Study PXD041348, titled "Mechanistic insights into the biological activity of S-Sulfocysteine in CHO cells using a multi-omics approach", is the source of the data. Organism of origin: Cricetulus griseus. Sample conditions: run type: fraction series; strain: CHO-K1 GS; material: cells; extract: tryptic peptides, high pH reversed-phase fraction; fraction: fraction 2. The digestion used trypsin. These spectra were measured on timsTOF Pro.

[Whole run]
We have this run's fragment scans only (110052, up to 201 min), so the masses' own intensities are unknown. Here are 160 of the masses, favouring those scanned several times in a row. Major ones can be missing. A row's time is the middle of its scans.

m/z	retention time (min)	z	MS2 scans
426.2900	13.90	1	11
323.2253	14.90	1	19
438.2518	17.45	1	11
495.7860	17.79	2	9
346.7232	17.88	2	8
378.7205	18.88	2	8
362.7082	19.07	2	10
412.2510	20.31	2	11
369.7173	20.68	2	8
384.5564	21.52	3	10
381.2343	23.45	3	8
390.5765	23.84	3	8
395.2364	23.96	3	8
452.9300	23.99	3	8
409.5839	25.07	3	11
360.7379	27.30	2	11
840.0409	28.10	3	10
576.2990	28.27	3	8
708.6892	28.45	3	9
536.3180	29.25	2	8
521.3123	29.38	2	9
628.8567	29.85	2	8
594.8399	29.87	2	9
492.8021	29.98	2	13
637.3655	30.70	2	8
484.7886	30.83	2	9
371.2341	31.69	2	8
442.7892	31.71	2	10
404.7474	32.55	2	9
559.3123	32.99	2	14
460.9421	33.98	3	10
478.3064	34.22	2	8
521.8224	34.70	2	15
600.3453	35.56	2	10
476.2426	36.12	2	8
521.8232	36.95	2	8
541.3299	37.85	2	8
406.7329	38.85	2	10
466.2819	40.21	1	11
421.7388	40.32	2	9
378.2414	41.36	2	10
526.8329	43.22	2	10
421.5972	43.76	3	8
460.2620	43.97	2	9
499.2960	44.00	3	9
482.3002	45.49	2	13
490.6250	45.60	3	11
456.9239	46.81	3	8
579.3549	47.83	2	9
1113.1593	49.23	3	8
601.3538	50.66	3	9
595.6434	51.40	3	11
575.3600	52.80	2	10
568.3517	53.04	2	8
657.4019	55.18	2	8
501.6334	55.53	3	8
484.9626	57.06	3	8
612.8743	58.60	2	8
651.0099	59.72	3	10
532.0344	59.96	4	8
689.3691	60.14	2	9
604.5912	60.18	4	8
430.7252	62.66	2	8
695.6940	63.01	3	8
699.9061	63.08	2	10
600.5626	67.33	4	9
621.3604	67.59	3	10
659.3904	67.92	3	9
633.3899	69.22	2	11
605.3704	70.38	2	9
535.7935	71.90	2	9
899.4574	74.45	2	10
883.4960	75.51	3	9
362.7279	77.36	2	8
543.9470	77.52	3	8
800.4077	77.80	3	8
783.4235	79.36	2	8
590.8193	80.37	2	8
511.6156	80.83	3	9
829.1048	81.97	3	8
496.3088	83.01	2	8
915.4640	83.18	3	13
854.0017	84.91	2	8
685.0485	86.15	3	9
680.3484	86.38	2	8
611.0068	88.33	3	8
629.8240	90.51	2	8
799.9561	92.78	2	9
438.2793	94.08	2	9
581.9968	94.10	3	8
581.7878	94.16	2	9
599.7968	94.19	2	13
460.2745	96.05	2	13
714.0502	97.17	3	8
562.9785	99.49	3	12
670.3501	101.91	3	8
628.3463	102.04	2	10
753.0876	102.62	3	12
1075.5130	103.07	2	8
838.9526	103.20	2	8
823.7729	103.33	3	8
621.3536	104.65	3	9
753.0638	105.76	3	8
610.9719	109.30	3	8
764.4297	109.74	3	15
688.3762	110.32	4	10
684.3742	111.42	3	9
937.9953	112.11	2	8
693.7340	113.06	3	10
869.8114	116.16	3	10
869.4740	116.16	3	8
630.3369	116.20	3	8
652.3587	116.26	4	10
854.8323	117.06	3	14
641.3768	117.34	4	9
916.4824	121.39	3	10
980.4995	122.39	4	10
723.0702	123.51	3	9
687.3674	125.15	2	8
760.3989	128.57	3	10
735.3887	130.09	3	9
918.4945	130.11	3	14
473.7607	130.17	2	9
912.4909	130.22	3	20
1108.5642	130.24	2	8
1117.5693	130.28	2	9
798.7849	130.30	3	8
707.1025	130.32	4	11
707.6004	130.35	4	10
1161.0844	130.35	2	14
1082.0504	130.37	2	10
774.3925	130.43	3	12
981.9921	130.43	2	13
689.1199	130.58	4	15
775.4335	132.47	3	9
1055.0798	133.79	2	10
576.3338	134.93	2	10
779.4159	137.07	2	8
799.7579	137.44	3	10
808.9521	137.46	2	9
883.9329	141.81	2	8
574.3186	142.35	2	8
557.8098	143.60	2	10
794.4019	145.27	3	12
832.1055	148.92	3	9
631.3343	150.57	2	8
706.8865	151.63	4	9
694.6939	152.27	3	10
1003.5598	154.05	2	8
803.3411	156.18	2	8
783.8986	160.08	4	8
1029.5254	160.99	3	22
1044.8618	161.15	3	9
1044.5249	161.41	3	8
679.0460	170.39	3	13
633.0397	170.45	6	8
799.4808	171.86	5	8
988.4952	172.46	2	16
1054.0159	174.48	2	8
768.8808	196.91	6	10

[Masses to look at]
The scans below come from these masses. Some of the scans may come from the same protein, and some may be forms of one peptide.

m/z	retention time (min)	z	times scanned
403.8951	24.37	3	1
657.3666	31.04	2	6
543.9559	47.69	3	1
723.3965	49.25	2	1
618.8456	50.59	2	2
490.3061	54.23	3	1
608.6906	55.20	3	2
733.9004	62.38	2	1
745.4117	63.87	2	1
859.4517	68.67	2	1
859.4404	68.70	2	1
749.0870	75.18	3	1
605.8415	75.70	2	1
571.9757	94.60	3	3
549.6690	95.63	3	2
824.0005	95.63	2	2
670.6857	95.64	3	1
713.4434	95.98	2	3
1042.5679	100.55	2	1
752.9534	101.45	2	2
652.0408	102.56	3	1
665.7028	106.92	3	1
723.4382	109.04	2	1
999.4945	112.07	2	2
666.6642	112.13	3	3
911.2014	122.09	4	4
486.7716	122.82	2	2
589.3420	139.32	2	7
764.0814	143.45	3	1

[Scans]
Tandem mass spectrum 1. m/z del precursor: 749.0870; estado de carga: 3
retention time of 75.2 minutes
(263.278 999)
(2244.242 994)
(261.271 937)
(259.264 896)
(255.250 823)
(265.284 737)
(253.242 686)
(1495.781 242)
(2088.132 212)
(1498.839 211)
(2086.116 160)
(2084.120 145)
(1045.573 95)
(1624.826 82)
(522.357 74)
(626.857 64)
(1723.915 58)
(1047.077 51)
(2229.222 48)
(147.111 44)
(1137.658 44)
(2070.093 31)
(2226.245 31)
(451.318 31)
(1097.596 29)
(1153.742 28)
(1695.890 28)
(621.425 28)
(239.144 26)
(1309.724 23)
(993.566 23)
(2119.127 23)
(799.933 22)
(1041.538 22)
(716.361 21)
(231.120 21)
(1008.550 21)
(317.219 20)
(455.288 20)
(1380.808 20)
Putative peptide: (tmtpro)-K(tmtpro)GDEVDGADEVAK(tmtpro)
Match probability: 90%
Assignments:
* 451.318 = y1
* 455.288 = b3^2
* 522.357 = y2
* 621.425 = y3
* 626.857 = b6^2
* 993.566 = y7
* 1137.658 = b5
* 1309.724 = b7
* 1495.781 = b9
* 1624.826 = b10
* 1723.915 = b11

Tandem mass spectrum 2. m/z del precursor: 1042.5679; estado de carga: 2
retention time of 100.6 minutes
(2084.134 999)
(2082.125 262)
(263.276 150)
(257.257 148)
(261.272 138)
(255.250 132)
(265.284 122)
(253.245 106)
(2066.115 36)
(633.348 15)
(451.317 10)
Putative peptide: (tmtpro)-VNDVC(cam)TNGQDLIK(tmtpro)
Match probability: 60%
Assignments:
* 451.317 = y1
* 633.348 = b3
* 2084.134 = parent

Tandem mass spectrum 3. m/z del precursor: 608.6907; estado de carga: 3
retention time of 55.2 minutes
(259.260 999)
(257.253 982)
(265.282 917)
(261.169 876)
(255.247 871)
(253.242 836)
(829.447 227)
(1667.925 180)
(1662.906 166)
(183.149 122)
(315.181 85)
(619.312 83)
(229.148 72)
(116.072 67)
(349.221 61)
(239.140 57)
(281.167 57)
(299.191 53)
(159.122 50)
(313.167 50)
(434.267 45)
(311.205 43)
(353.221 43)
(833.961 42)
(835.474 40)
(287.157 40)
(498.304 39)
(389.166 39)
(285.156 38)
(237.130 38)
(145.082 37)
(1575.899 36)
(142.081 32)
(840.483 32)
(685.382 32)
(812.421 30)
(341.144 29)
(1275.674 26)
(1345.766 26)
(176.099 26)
Putative peptide: (tmtpro)-EK(tmtpro)EPIAASTNR
Match probability: 90%
Assignments:
* 145.082 = y2^2
* 498.304 = b3^2
* 619.312 = y6
* 812.421 = y8-NH3
* 829.447 = y8

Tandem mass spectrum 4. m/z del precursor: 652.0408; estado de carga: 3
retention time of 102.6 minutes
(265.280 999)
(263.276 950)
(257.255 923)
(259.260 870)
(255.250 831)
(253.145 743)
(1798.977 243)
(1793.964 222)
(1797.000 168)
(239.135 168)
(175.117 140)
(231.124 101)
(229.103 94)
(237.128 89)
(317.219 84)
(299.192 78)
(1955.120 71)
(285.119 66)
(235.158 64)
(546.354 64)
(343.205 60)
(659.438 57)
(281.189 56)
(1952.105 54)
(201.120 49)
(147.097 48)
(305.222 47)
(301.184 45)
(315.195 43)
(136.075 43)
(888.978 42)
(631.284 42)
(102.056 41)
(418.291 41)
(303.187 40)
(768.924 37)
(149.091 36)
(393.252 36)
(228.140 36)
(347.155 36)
Putative peptide: (tmtpro)-LQLLEDDK(tmtpro)ESR
Match probability: 90%
Assignments:
* 102.056 = immonium E
* 175.117 = y1
* 418.291 = b1
* 546.354 = b2
* 659.438 = b3
* 768.924 = y10^2

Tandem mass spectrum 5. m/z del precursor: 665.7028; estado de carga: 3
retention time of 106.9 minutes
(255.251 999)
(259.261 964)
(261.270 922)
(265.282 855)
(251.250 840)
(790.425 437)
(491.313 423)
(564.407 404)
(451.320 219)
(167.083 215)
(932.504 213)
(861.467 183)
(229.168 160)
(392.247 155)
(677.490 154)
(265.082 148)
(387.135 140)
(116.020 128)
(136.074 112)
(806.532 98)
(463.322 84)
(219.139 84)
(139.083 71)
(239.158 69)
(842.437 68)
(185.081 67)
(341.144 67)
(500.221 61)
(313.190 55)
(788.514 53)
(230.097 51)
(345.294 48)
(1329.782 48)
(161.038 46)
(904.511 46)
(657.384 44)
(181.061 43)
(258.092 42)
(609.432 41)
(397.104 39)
Putative peptide: (tmtpro)-SVPSDAAPC(cam)EILK(tmtpro)
Match probability: 99%
Assignments:
* 387.135 = int(PC(cam)E)
* 392.247 = b1
* 451.320 = y1
* 463.322 = a2
* 491.313 = b2
* 500.221 = int(PC(cam)EI)
* 564.407 = y2
* 657.384 = b4-H2O
* 677.490 = y3
* 788.514 = y4-H2O
* 790.425 = b5
* 806.532 = y4
* 861.467 = b6
* 904.511 = a7
* 932.504 = b7

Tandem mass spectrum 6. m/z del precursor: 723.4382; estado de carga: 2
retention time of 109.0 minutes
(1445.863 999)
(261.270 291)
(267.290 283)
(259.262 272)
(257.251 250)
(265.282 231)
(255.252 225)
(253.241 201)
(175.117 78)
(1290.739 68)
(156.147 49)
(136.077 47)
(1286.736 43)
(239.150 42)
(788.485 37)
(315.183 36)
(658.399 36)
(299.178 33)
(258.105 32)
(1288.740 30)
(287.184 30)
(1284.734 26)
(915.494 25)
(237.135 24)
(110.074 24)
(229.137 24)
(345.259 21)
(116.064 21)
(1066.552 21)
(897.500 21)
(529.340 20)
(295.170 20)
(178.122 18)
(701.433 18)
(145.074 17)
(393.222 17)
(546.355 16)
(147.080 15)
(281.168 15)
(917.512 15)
Putative peptide: (tmtpro)-LIQEEQILR
Match probability: 90%
Assignments:
* 175.117 = y1
* 529.340 = y4
* 658.399 = y5
* 788.485 = b4
* 915.494 = y7
* 917.512 = b5
* 1445.863 = parent

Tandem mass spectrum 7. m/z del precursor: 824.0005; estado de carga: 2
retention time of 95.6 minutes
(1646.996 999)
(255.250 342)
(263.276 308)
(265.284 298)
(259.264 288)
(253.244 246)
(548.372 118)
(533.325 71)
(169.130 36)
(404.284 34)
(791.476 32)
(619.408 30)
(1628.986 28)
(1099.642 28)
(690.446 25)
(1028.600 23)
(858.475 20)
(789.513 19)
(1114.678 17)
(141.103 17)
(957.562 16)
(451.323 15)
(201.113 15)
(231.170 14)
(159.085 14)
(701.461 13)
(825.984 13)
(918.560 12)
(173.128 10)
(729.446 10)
Putative peptide: (tmtpro)-VEPVEVAAPK(tmtpro)
Match probability: 90%
Assignments:
* 404.284 = b1
* 451.323 = y1
* 533.325 = b2
* 548.372 = y2
* 619.408 = y3
* 690.446 = y4
* 729.446 = b4
* 789.513 = y5
* 858.475 = b5
* 918.560 = y6
* 957.562 = b6
* 1028.600 = b7
* 1099.642 = b8
* 1114.678 = y8
* 1646.996 = parent

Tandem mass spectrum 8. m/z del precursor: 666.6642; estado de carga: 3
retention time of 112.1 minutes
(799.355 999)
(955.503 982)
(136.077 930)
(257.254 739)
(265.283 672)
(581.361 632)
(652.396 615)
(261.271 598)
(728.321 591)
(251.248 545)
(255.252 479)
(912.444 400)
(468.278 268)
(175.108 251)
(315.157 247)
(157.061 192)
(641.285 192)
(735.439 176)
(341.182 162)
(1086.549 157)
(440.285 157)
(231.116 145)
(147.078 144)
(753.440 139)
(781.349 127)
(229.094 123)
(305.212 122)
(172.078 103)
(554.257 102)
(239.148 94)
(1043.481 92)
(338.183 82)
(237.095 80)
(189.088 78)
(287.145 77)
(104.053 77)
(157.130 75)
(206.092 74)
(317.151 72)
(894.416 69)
Putative peptide: (tmtpro)-YLATSDMLASSSEYR
Match probability: 99%
Assignments:
* 104.053 = immonium M
* 136.077 = immonium Y
* 189.088 = int(TS)
* 305.212 = tag ion
* 338.183 = y2
* 440.285 = a1
* 468.278 = b1
* 554.257 = y4
* 581.361 = b2
* 641.285 = y5
* 652.396 = b3
* 728.321 = y6
* 735.439 = b4-H2O
* 753.440 = b4
* 781.349 = y7-H2O
* 799.355 = y7
* 894.416 = y8-H2O
* 912.444 = y8
* 955.503 = b6
* 1043.481 = y9
* 1086.549 = b7

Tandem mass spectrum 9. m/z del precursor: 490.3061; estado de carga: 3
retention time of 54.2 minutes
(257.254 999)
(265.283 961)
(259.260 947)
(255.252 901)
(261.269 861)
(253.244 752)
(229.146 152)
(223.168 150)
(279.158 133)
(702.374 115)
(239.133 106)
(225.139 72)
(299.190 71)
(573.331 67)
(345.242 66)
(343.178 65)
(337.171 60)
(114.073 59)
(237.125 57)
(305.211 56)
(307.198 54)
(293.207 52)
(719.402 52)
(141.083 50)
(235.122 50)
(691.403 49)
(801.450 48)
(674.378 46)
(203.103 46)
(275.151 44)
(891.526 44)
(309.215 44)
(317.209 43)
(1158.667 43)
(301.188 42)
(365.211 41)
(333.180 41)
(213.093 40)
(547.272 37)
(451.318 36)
Putative peptide: (tmtpro)-REEVTVK(tmtpro)
Match probability: 90%
Assignments:
* 451.318 = y1
* 573.331 = b2-NH3
* 691.403 = a3
* 702.374 = b3-NH3
* 719.402 = b3
* 801.450 = b4-NH3

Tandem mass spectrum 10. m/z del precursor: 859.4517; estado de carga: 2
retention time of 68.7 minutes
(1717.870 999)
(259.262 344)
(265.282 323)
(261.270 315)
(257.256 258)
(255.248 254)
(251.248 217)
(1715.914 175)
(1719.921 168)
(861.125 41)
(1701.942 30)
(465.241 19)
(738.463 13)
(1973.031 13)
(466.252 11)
Putative peptide: (tmtpro)-C(cam)PEC(cam)ESSLK(tmtpro)
Match probability: 90%
Assignments:
* 465.241 = b1
* 738.463 = y4
* 1717.870 = parent

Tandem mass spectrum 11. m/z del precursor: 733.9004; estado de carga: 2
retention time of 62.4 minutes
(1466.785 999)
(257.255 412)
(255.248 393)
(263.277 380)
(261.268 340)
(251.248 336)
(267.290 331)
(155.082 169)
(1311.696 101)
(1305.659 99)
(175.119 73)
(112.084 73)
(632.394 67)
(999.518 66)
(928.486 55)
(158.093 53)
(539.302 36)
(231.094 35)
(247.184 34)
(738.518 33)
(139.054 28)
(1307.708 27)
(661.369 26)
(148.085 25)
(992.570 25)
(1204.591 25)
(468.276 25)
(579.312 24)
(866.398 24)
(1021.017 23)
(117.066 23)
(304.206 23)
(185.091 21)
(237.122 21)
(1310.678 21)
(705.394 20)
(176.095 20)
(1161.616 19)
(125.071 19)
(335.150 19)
Putative peptide: (tmtpro)-YAPGATSVSPGR
Match probability: 90%
Assignments:
* 158.093 = y1-NH3
* 175.119 = y1
* 468.276 = b1
* 928.486 = y10
* 999.518 = y11
* 1466.785 = parent

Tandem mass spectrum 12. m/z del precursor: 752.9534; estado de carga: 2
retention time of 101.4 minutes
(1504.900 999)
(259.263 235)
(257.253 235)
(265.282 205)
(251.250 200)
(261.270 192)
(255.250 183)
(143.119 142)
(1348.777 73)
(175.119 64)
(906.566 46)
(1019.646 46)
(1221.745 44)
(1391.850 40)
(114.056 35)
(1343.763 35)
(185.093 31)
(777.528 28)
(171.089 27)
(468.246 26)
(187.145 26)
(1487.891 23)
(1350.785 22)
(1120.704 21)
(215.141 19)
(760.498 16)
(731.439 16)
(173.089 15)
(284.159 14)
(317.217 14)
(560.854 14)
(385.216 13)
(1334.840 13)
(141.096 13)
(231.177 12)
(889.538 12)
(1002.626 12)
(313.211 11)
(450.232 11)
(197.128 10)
Putative peptide: (ac)-AGITTIEAVK(tmtpro)R
Match probability: 90%
Assignments:
* 114.056 = b1
* 175.119 = y1
* 284.159 = b3
* 468.246 = b5-H2O
* 560.854 = y7^2
* 760.498 = y4-NH3
* 777.528 = y4
* 889.538 = y5-NH3
* 906.566 = y5
* 1002.626 = y6-NH3
* 1019.646 = y6
* 1120.704 = y7
* 1221.745 = y8
* 1334.840 = y9
* 1391.850 = y10
* 1504.900 = parent

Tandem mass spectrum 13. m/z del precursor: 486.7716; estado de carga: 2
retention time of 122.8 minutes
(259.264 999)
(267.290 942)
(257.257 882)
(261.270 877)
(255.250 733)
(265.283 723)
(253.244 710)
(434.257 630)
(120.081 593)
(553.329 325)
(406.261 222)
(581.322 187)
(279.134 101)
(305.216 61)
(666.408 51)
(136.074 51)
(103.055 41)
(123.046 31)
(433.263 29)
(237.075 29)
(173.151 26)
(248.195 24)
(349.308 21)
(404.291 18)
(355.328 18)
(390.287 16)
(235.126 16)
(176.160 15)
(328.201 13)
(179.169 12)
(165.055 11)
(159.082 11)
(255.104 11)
Putative peptide: unassigned

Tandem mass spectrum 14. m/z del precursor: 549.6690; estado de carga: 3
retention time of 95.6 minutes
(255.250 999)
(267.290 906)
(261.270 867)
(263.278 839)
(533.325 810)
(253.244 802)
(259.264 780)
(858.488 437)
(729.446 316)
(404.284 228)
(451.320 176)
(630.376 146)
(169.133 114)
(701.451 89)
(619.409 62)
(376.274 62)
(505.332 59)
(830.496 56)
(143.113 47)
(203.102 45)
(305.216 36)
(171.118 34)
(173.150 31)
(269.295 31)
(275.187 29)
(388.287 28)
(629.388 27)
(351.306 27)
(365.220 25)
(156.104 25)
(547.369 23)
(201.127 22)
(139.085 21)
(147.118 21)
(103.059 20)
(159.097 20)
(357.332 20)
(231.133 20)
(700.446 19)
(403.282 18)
The same neutral mass as scan 7, in a different charge state and at about the same time. Recurring here: scan 7's b1, b2, b4, b5, y1 and y3.
Putative peptide: (tmtpro)-VEPVEVAAPK(tmtpro)
Match probability: 99%
Assignments:
* 305.216 = tag ion
* 404.284 = b1
* 451.320 = y1
* 505.332 = a2
* 533.325 = b2
* 619.409 = y3
* 630.376 = b3
* 701.451 = a4
* 729.446 = b4
* 830.496 = a5
* 858.488 = b5

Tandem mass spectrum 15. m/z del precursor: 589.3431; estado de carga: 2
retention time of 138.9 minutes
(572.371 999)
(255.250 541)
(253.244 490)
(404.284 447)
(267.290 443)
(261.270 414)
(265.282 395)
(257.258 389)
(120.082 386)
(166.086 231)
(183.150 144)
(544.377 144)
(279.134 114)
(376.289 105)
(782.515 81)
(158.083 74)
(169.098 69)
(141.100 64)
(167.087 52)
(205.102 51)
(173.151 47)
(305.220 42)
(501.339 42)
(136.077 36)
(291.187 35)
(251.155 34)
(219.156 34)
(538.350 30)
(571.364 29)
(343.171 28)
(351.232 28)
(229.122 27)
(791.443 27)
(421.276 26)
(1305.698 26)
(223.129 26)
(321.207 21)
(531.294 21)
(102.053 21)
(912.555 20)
Putative peptide: (tmtpro)-VPAPLETF
Match probability: 95%
Assignments:
* 120.082 = immonium F
* 166.086 = y1
* 376.289 = a1
* 404.284 = b1
* 501.339 = b2
* 544.377 = a3
* 572.371 = b3
* 782.515 = b5

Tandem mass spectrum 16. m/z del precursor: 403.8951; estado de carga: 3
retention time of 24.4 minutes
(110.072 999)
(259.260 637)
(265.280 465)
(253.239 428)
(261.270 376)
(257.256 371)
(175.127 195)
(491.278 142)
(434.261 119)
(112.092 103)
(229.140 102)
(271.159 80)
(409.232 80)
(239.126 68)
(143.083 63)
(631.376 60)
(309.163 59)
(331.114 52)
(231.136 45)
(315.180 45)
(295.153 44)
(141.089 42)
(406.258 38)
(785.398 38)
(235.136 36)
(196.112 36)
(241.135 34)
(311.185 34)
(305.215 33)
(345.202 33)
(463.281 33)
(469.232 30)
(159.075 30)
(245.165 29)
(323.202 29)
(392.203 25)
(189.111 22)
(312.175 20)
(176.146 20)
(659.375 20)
Putative peptide: (tmtpro)-EGPAAAPHR
Match probability: 95%
Assignments:
* 110.072 = immonium H
* 295.153 = y2-NH3
* 305.215 = tag ion
* 312.175 = y2
* 392.203 = y3-NH3
* 406.258 = a1
* 409.232 = y3
* 434.261 = b1
* 463.281 = a2
* 491.278 = b2
* 631.376 = a4
* 659.375 = b4

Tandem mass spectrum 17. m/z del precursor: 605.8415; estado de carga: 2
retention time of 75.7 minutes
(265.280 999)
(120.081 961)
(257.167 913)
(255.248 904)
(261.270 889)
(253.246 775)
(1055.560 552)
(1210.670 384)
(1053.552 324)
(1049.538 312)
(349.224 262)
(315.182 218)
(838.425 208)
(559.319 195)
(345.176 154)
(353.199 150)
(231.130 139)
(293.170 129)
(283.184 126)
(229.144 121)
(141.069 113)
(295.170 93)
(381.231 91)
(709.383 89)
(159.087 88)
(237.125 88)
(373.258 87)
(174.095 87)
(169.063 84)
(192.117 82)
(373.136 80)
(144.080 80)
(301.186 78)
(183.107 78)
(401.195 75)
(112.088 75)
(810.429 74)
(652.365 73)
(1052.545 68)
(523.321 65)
Putative peptide: (tmtpro)-FAEGEVVR
Match probability: 98%
Assignments:
* 112.088 = immonium R-NH3
* 120.081 = immonium F
* 373.258 = y3
* 523.321 = b2
* 559.319 = y5
* 652.365 = b3
* 709.383 = b4
* 810.429 = a5
* 838.425 = b5
* 1210.670 = parent

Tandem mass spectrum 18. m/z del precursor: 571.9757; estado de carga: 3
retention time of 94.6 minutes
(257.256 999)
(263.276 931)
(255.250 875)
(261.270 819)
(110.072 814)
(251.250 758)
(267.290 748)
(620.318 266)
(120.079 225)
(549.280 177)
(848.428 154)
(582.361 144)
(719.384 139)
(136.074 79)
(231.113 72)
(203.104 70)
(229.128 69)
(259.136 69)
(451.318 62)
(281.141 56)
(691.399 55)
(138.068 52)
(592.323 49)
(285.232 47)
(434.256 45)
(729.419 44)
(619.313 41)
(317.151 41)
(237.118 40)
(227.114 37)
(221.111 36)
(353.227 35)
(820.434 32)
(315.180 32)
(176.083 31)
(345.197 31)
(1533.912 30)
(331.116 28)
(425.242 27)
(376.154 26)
Putative peptide: (tmtpro)-EDAVEHFMK(tmtpro)
Match probability: 99%
Assignments:
* 110.072 = immonium H
* 120.079 = immonium F
* 434.256 = b1
* 451.318 = y1
* 549.280 = b2
* 582.361 = y2
* 592.323 = a3
* 620.318 = b3
* 719.384 = b4
* 729.419 = y3
* 820.434 = a5
* 848.428 = b5

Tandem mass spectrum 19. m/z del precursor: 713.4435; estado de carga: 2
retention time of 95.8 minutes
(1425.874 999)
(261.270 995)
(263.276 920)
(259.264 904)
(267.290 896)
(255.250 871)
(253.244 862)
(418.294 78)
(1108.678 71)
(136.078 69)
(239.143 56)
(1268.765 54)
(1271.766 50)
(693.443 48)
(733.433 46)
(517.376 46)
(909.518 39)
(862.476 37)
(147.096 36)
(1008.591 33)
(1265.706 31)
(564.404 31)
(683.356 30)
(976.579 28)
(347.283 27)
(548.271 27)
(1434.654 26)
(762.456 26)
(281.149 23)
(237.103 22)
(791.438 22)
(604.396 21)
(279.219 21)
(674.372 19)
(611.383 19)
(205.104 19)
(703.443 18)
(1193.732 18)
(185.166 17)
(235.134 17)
Putative peptide: (tmtpro)-LVSEEIK(tmtpro)
Match probability: 35%
Assignments:
* 418.294 = b1
* 517.376 = b2
* 564.404 = y2
* 604.396 = b3
* 693.443 = y3
* 733.433 = b4
* 862.476 = b5
* 909.518 = y5
* 1008.591 = y6
* 1425.874 = parent

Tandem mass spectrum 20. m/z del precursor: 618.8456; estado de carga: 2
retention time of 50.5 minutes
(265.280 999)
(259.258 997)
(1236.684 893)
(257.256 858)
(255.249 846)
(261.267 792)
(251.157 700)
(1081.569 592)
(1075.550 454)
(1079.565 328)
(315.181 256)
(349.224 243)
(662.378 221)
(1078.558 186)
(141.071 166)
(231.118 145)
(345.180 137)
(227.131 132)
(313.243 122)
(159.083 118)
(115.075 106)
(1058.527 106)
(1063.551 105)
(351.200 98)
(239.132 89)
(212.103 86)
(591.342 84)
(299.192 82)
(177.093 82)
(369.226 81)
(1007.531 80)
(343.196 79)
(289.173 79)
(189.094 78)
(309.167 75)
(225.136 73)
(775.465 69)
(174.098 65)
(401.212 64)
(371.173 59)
Putative peptide: (tmtpro)-GAGTALSEAR
Match probability: 90%
Assignments:
* 591.342 = b4
* 662.378 = b5
* 775.465 = b6
* 1236.684 = parent

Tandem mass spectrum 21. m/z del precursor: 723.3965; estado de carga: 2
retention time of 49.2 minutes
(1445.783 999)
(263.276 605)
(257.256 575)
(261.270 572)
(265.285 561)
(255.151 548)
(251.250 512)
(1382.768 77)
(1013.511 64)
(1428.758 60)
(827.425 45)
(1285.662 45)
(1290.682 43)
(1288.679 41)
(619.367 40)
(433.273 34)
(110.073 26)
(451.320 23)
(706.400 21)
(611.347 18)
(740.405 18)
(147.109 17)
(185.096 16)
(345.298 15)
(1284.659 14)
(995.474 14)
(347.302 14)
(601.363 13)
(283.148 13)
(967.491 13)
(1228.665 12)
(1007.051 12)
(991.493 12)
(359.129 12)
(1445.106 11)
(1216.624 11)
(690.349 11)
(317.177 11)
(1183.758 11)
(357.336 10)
Putative peptide: (tmtpro)-QSVSEC(cam)K(tmtpro)
Match probability: 90%
Assignments:
* 433.273 = b1
* 451.320 = y1
* 601.363 = b3-H2O
* 611.347 = y2
* 619.367 = b3
* 706.400 = b4
* 740.405 = y3
* 827.425 = y4
* 995.474 = b6
* 1013.511 = y6
* 1445.783 = parent

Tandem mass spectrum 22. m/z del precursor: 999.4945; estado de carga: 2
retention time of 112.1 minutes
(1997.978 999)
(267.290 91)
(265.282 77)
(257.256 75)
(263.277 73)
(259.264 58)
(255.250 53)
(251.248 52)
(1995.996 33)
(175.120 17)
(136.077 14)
Putative peptide: (tmtpro)-YLATSDMLASSSEYR
Match probability: 60%
Assignments:
* 136.077 = immonium Y
* 175.120 = y1
* 1997.978 = parent

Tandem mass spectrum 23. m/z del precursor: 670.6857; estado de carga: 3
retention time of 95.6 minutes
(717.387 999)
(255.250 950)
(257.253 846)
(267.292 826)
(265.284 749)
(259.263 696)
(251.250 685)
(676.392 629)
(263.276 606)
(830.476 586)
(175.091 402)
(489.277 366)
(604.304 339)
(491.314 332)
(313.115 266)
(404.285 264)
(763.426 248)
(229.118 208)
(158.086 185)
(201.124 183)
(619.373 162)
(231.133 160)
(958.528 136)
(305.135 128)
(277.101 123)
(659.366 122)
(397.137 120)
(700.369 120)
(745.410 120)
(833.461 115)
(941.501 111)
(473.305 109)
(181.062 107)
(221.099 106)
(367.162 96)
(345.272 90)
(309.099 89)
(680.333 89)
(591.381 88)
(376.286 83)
Putative peptide: (tmtpro)-VSQGSSDSQILDLSNR
Match probability: 99%
Assignments:
* 376.286 = a1
* 404.285 = b1
* 473.305 = b2-H2O
* 489.277 = y4
* 491.314 = b2
* 591.381 = a3
* 604.304 = y5
* 619.373 = b3
* 659.366 = b4-NH3
* 676.392 = b4
* 717.387 = y6
* 745.410 = b5-H2O
* 763.426 = b5
* 830.476 = y7
* 941.501 = y8-NH3
* 958.528 = y8

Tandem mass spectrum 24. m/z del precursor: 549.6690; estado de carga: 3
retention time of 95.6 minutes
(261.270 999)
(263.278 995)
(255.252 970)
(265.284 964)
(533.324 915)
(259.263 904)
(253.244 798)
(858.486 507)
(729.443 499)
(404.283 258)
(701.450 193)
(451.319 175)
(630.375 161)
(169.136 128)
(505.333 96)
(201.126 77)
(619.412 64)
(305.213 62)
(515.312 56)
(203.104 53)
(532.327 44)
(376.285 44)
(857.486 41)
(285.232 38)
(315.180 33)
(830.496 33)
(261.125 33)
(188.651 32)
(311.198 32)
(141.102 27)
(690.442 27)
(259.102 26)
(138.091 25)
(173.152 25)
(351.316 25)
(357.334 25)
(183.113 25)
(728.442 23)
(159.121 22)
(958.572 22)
The same precursor as scan 14 and at about the same time. The peaks in common include scan 14's b1, b2, b3, b4, b5, y1 and y3.
Putative peptide: (tmtpro)-VEPVEVAAPK(tmtpro)
Match probability: 99%
Assignments:
* 305.213 = tag ion
* 376.285 = a1
* 404.283 = b1
* 451.319 = y1
* 505.333 = a2
* 515.312 = b2-H2O
* 533.324 = b2
* 619.412 = y3
* 630.375 = b3
* 690.442 = y4
* 701.450 = a4
* 729.443 = b4
* 830.496 = a5
* 858.486 = b5

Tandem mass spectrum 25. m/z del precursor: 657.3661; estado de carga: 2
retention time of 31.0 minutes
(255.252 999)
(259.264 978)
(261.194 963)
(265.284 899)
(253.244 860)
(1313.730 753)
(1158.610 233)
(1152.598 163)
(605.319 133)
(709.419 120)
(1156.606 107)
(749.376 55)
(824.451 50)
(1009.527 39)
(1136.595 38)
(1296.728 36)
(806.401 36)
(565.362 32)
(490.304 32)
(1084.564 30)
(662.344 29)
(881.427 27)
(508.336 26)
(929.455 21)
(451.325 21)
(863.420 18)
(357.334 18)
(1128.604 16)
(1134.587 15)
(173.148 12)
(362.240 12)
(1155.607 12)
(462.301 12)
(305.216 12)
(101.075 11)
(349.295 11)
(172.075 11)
Putative peptide: (tmtpro)-GQDGSGGK(tmtpro)
Match probability: 90%
Assignments:
* 305.216 = tag ion
* 362.240 = b1
* 451.325 = y1
* 462.301 = a2
* 490.304 = b2
* 508.336 = y2
* 565.362 = y3
* 605.319 = b3
* 662.344 = b4
* 709.419 = y5
* 749.376 = b5
* 806.401 = b6
* 824.451 = y6
* 863.420 = b7
* 1313.730 = parent

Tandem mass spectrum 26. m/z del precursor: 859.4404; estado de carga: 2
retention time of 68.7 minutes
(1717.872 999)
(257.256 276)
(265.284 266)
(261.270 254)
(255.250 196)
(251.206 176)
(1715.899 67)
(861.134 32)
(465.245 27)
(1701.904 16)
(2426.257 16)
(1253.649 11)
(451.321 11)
Putative peptide: (tmtpro)-C(cam)PEC(cam)ESSLK(tmtpro)
Match probability: 90%
Assignments:
* 451.321 = y1
* 465.245 = b1
* 1253.649 = y8
* 1717.872 = parent

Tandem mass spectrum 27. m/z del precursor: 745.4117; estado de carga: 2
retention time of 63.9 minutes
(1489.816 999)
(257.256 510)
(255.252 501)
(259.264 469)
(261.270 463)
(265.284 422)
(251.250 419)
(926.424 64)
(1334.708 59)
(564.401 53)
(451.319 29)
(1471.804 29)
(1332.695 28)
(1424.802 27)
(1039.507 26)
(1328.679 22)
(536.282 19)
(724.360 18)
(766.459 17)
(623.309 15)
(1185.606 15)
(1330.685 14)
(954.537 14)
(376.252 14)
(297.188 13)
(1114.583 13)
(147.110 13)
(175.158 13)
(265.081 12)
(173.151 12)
Putative peptide: (tmtpro)-AC(cam)STSDLK(tmtpro)
Match probability: 90%
Assignments:
* 376.252 = b1
* 451.319 = y1
* 536.282 = b2
* 564.401 = y2
* 623.309 = b3
* 724.360 = b4
* 766.459 = y4
* 926.424 = b6
* 954.537 = y6
* 1039.507 = b7
* 1114.583 = y7
* 1489.816 = parent

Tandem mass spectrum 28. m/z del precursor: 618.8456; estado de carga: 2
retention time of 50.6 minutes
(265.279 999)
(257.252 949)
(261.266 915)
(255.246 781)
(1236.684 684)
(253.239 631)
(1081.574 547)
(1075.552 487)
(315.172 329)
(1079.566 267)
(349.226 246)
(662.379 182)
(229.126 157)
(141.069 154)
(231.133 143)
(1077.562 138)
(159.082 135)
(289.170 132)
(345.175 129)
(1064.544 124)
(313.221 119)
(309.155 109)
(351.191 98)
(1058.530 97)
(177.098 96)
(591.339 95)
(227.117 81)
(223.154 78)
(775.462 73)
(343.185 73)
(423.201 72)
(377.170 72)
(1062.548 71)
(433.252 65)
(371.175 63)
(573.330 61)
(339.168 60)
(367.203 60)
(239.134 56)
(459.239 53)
Same precursor as scan 20 and at about the same time. Recurring here: that scan's b4, b5 and b6.
Putative peptide: (tmtpro)-GAGTALSEAR
Match probability: 90%
Assignments:
* 229.126 = y2-NH3
* 315.172 = y6-NH3^2
* 573.330 = b4-H2O
* 591.339 = b4
* 662.379 = b5
* 775.462 = b6
* 1236.684 = parent

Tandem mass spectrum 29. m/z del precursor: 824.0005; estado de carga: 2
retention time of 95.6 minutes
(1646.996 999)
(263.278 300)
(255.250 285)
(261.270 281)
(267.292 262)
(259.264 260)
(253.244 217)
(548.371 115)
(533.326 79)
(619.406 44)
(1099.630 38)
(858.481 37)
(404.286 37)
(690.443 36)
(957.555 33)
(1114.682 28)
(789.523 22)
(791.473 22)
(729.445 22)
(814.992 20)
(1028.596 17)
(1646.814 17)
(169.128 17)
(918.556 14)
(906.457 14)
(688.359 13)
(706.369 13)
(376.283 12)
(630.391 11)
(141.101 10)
The same precursor as scan 7 and at about the same time. The peaks in common include scan 7's b7, b8, y2, y3, y4, y5, y6 and y8.
Putative peptide: (tmtpro)-VEPVEVAAPK(tmtpro)
Match probability: 99%
Assignments:
* 376.283 = a1
* 404.286 = b1
* 533.326 = b2
* 548.371 = y2
* 619.406 = y3
* 690.443 = y4
* 729.445 = b4
* 789.523 = y5
* 814.992 = parent-H2O^2
* 858.481 = b5
* 918.556 = y6
* 957.555 = b6
* 1028.596 = b7
* 1099.630 = b8
* 1114.682 = y8
* 1646.996 = parent

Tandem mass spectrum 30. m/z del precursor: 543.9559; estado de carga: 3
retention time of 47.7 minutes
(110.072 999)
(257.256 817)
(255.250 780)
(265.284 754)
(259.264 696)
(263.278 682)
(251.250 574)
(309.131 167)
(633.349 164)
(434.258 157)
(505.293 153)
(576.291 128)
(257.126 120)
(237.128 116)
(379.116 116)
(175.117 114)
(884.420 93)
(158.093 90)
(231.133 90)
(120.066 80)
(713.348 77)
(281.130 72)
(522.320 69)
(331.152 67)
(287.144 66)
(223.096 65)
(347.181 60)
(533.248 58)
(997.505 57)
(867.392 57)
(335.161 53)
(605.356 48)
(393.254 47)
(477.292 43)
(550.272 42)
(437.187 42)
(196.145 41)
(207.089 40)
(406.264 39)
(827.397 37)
Putative peptide: (tmtpro)-EAQLGNHQIC(cam)R
Match probability: 99%
Assignments:
* 110.072 = immonium H
* 158.093 = y1-NH3
* 175.117 = y1
* 309.131 = int(GNH)
* 406.264 = a1
* 434.258 = b1
* 437.187 = int(GNHQ)
* 477.292 = a2
* 505.293 = b2
* 576.291 = y4
* 605.356 = a3
* 633.349 = b3
* 713.348 = y5
* 827.397 = y6
* 867.392 = y7-NH3
* 884.420 = y7
* 997.505 = y8

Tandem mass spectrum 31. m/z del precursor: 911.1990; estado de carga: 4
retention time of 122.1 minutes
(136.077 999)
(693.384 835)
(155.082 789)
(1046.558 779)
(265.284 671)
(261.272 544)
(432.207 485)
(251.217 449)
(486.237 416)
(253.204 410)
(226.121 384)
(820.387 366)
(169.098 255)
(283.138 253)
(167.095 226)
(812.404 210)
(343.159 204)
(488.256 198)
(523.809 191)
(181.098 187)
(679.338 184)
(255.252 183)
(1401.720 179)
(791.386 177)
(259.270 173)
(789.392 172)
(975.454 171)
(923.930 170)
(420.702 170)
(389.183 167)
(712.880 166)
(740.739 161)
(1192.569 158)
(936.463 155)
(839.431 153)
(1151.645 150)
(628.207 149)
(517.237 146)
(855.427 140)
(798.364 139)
Putative peptide: unidentified

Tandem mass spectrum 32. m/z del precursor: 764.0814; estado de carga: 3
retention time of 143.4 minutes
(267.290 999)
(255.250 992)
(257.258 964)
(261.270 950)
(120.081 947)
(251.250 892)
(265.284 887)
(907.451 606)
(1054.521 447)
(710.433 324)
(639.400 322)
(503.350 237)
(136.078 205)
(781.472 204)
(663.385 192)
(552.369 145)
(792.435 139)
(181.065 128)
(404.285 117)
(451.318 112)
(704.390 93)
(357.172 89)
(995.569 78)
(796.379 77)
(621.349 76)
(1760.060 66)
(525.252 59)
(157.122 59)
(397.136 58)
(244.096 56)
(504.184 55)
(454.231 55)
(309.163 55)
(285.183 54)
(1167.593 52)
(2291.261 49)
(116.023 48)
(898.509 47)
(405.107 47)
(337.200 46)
Putative peptide: (tmtpro)-VVC(cam)EDFLQDVAASTK(tmtpro)
Match probability: 99%
Assignments:
* 120.081 = immonium F
* 404.285 = b1
* 405.107 = int(C(cam)ED)
* 451.318 = y1
* 503.350 = b2
* 552.369 = y2
* 639.400 = y3
* 663.385 = b3
* 710.433 = y4
* 781.472 = y5
* 792.435 = b4
* 907.451 = b5
* 995.569 = y7
* 1054.521 = b6
* 1167.593 = b7

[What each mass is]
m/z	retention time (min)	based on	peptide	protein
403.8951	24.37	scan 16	(tmtpro)-EGPAAAPHR	Ermp1
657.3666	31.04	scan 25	(tmtpro)-GQDGSGGK(tmtpro)	PARP1
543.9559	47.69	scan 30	(tmtpro)-EAQLGNHQIC(cam)R	Ttc17
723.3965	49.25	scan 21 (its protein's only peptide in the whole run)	(tmtpro)-QSVSEC(cam)K(tmtpro)	St7 (rests on one peptide)
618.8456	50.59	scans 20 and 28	(tmtpro)-GAGTALSEAR	Ermp1
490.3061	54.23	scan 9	(tmtpro)-REEVTVK(tmtpro)	Lbr
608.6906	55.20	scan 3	(tmtpro)-EK(tmtpro)EPIAASTNR	Sptan1
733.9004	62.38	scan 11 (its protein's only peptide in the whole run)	(tmtpro)-YAPGATSVSPGR	Sacs (rests on one peptide)
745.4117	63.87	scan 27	(tmtpro)-AC(cam)STSDLK(tmtpro)	PARP1
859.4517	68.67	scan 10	(tmtpro)-C(cam)PEC(cam)ESSLK(tmtpro)	Ttc17
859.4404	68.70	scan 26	(tmtpro)-C(cam)PEC(cam)ESSLK(tmtpro)	Ttc17
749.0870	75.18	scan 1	(tmtpro)-K(tmtpro)GDEVDGADEVAK(tmtpro)	PARP1
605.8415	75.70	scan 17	(tmtpro)-FAEGEVVR	Lbr
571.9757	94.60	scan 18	(tmtpro)-EDAVEHFMK(tmtpro)	PARP1
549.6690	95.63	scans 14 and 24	(tmtpro)-VEPVEVAAPK(tmtpro)	PARP1
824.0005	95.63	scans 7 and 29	(tmtpro)-VEPVEVAAPK(tmtpro)	PARP1
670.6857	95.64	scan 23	(tmtpro)-VSQGSSDSQILDLSNR	PARP1
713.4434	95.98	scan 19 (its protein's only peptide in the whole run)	(tmtpro)-LVSEEIK(tmtpro) (only a guess)	B3glct, if the peptide is right (rests on one peptide)
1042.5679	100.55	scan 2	(tmtpro)-VNDVC(cam)TNGQDLIK(tmtpro) (uncertain)	Sptan1, if the peptide is right
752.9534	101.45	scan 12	(ac)-AGITTIEAVK(tmtpro)R	Tropomyosin alpha-3 chain (G3HC01)
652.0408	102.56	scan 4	(tmtpro)-LQLLEDDK(tmtpro)ESR	PARP1
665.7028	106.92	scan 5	(tmtpro)-SVPSDAAPC(cam)EILK(tmtpro)	Kinetochore-associated protein 1 isoform X4 (A0A9J7FYE9)
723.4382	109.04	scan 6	(tmtpro)-LIQEEQILR	Ttc17
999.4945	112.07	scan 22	(tmtpro)-YLATSDMLASSSEYR (uncertain)	Ermp1, if the peptide is right
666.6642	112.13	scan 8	(tmtpro)-YLATSDMLASSSEYR	Ermp1
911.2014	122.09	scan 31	no label	-
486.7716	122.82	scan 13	no label	-
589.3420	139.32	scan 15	(tmtpro)-VPAPLETF	Lbr
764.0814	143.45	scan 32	(tmtpro)-VVC(cam)EDFLQDVAASTK(tmtpro)	PARP1

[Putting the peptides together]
- Scans 1, 4, 7, 14, 18, 23, 24, 25, 27, 29 and 32: 8 peptides of Poly [ADP-ribose] polymerase 1 (PARP1, Q9R152). These scans cover residues 98-105, 209-221, 255-262, 453-467, 487-496, 571-581, 607-615 and 719-734 of its 1013 residues.
- Scans 6, 10, 26 and 30: 3 peptides of Tetratricopeptide repeat protein 17 (Ttc17, G3HWX6). These scans cover residues 384-392, 403-413 and 722-730 of its 1198 residues.
- Scans 8, 16, 20 and 28: 3 peptides of Endoplasmic reticulum metallopeptidase 1 (Ermp1, A0A8C2MT03). These scans cover residues 21-29, 58-67 and 376-390 of its 899 residues. Scan 22 may belong here too.
- Scans 9, 15 and 17: 3 peptides of Delta(14)-sterol reductase LBR (Lbr, G3GRA0). These scans cover residues 6-13, 175-181 and 194-201 of its 619 residues.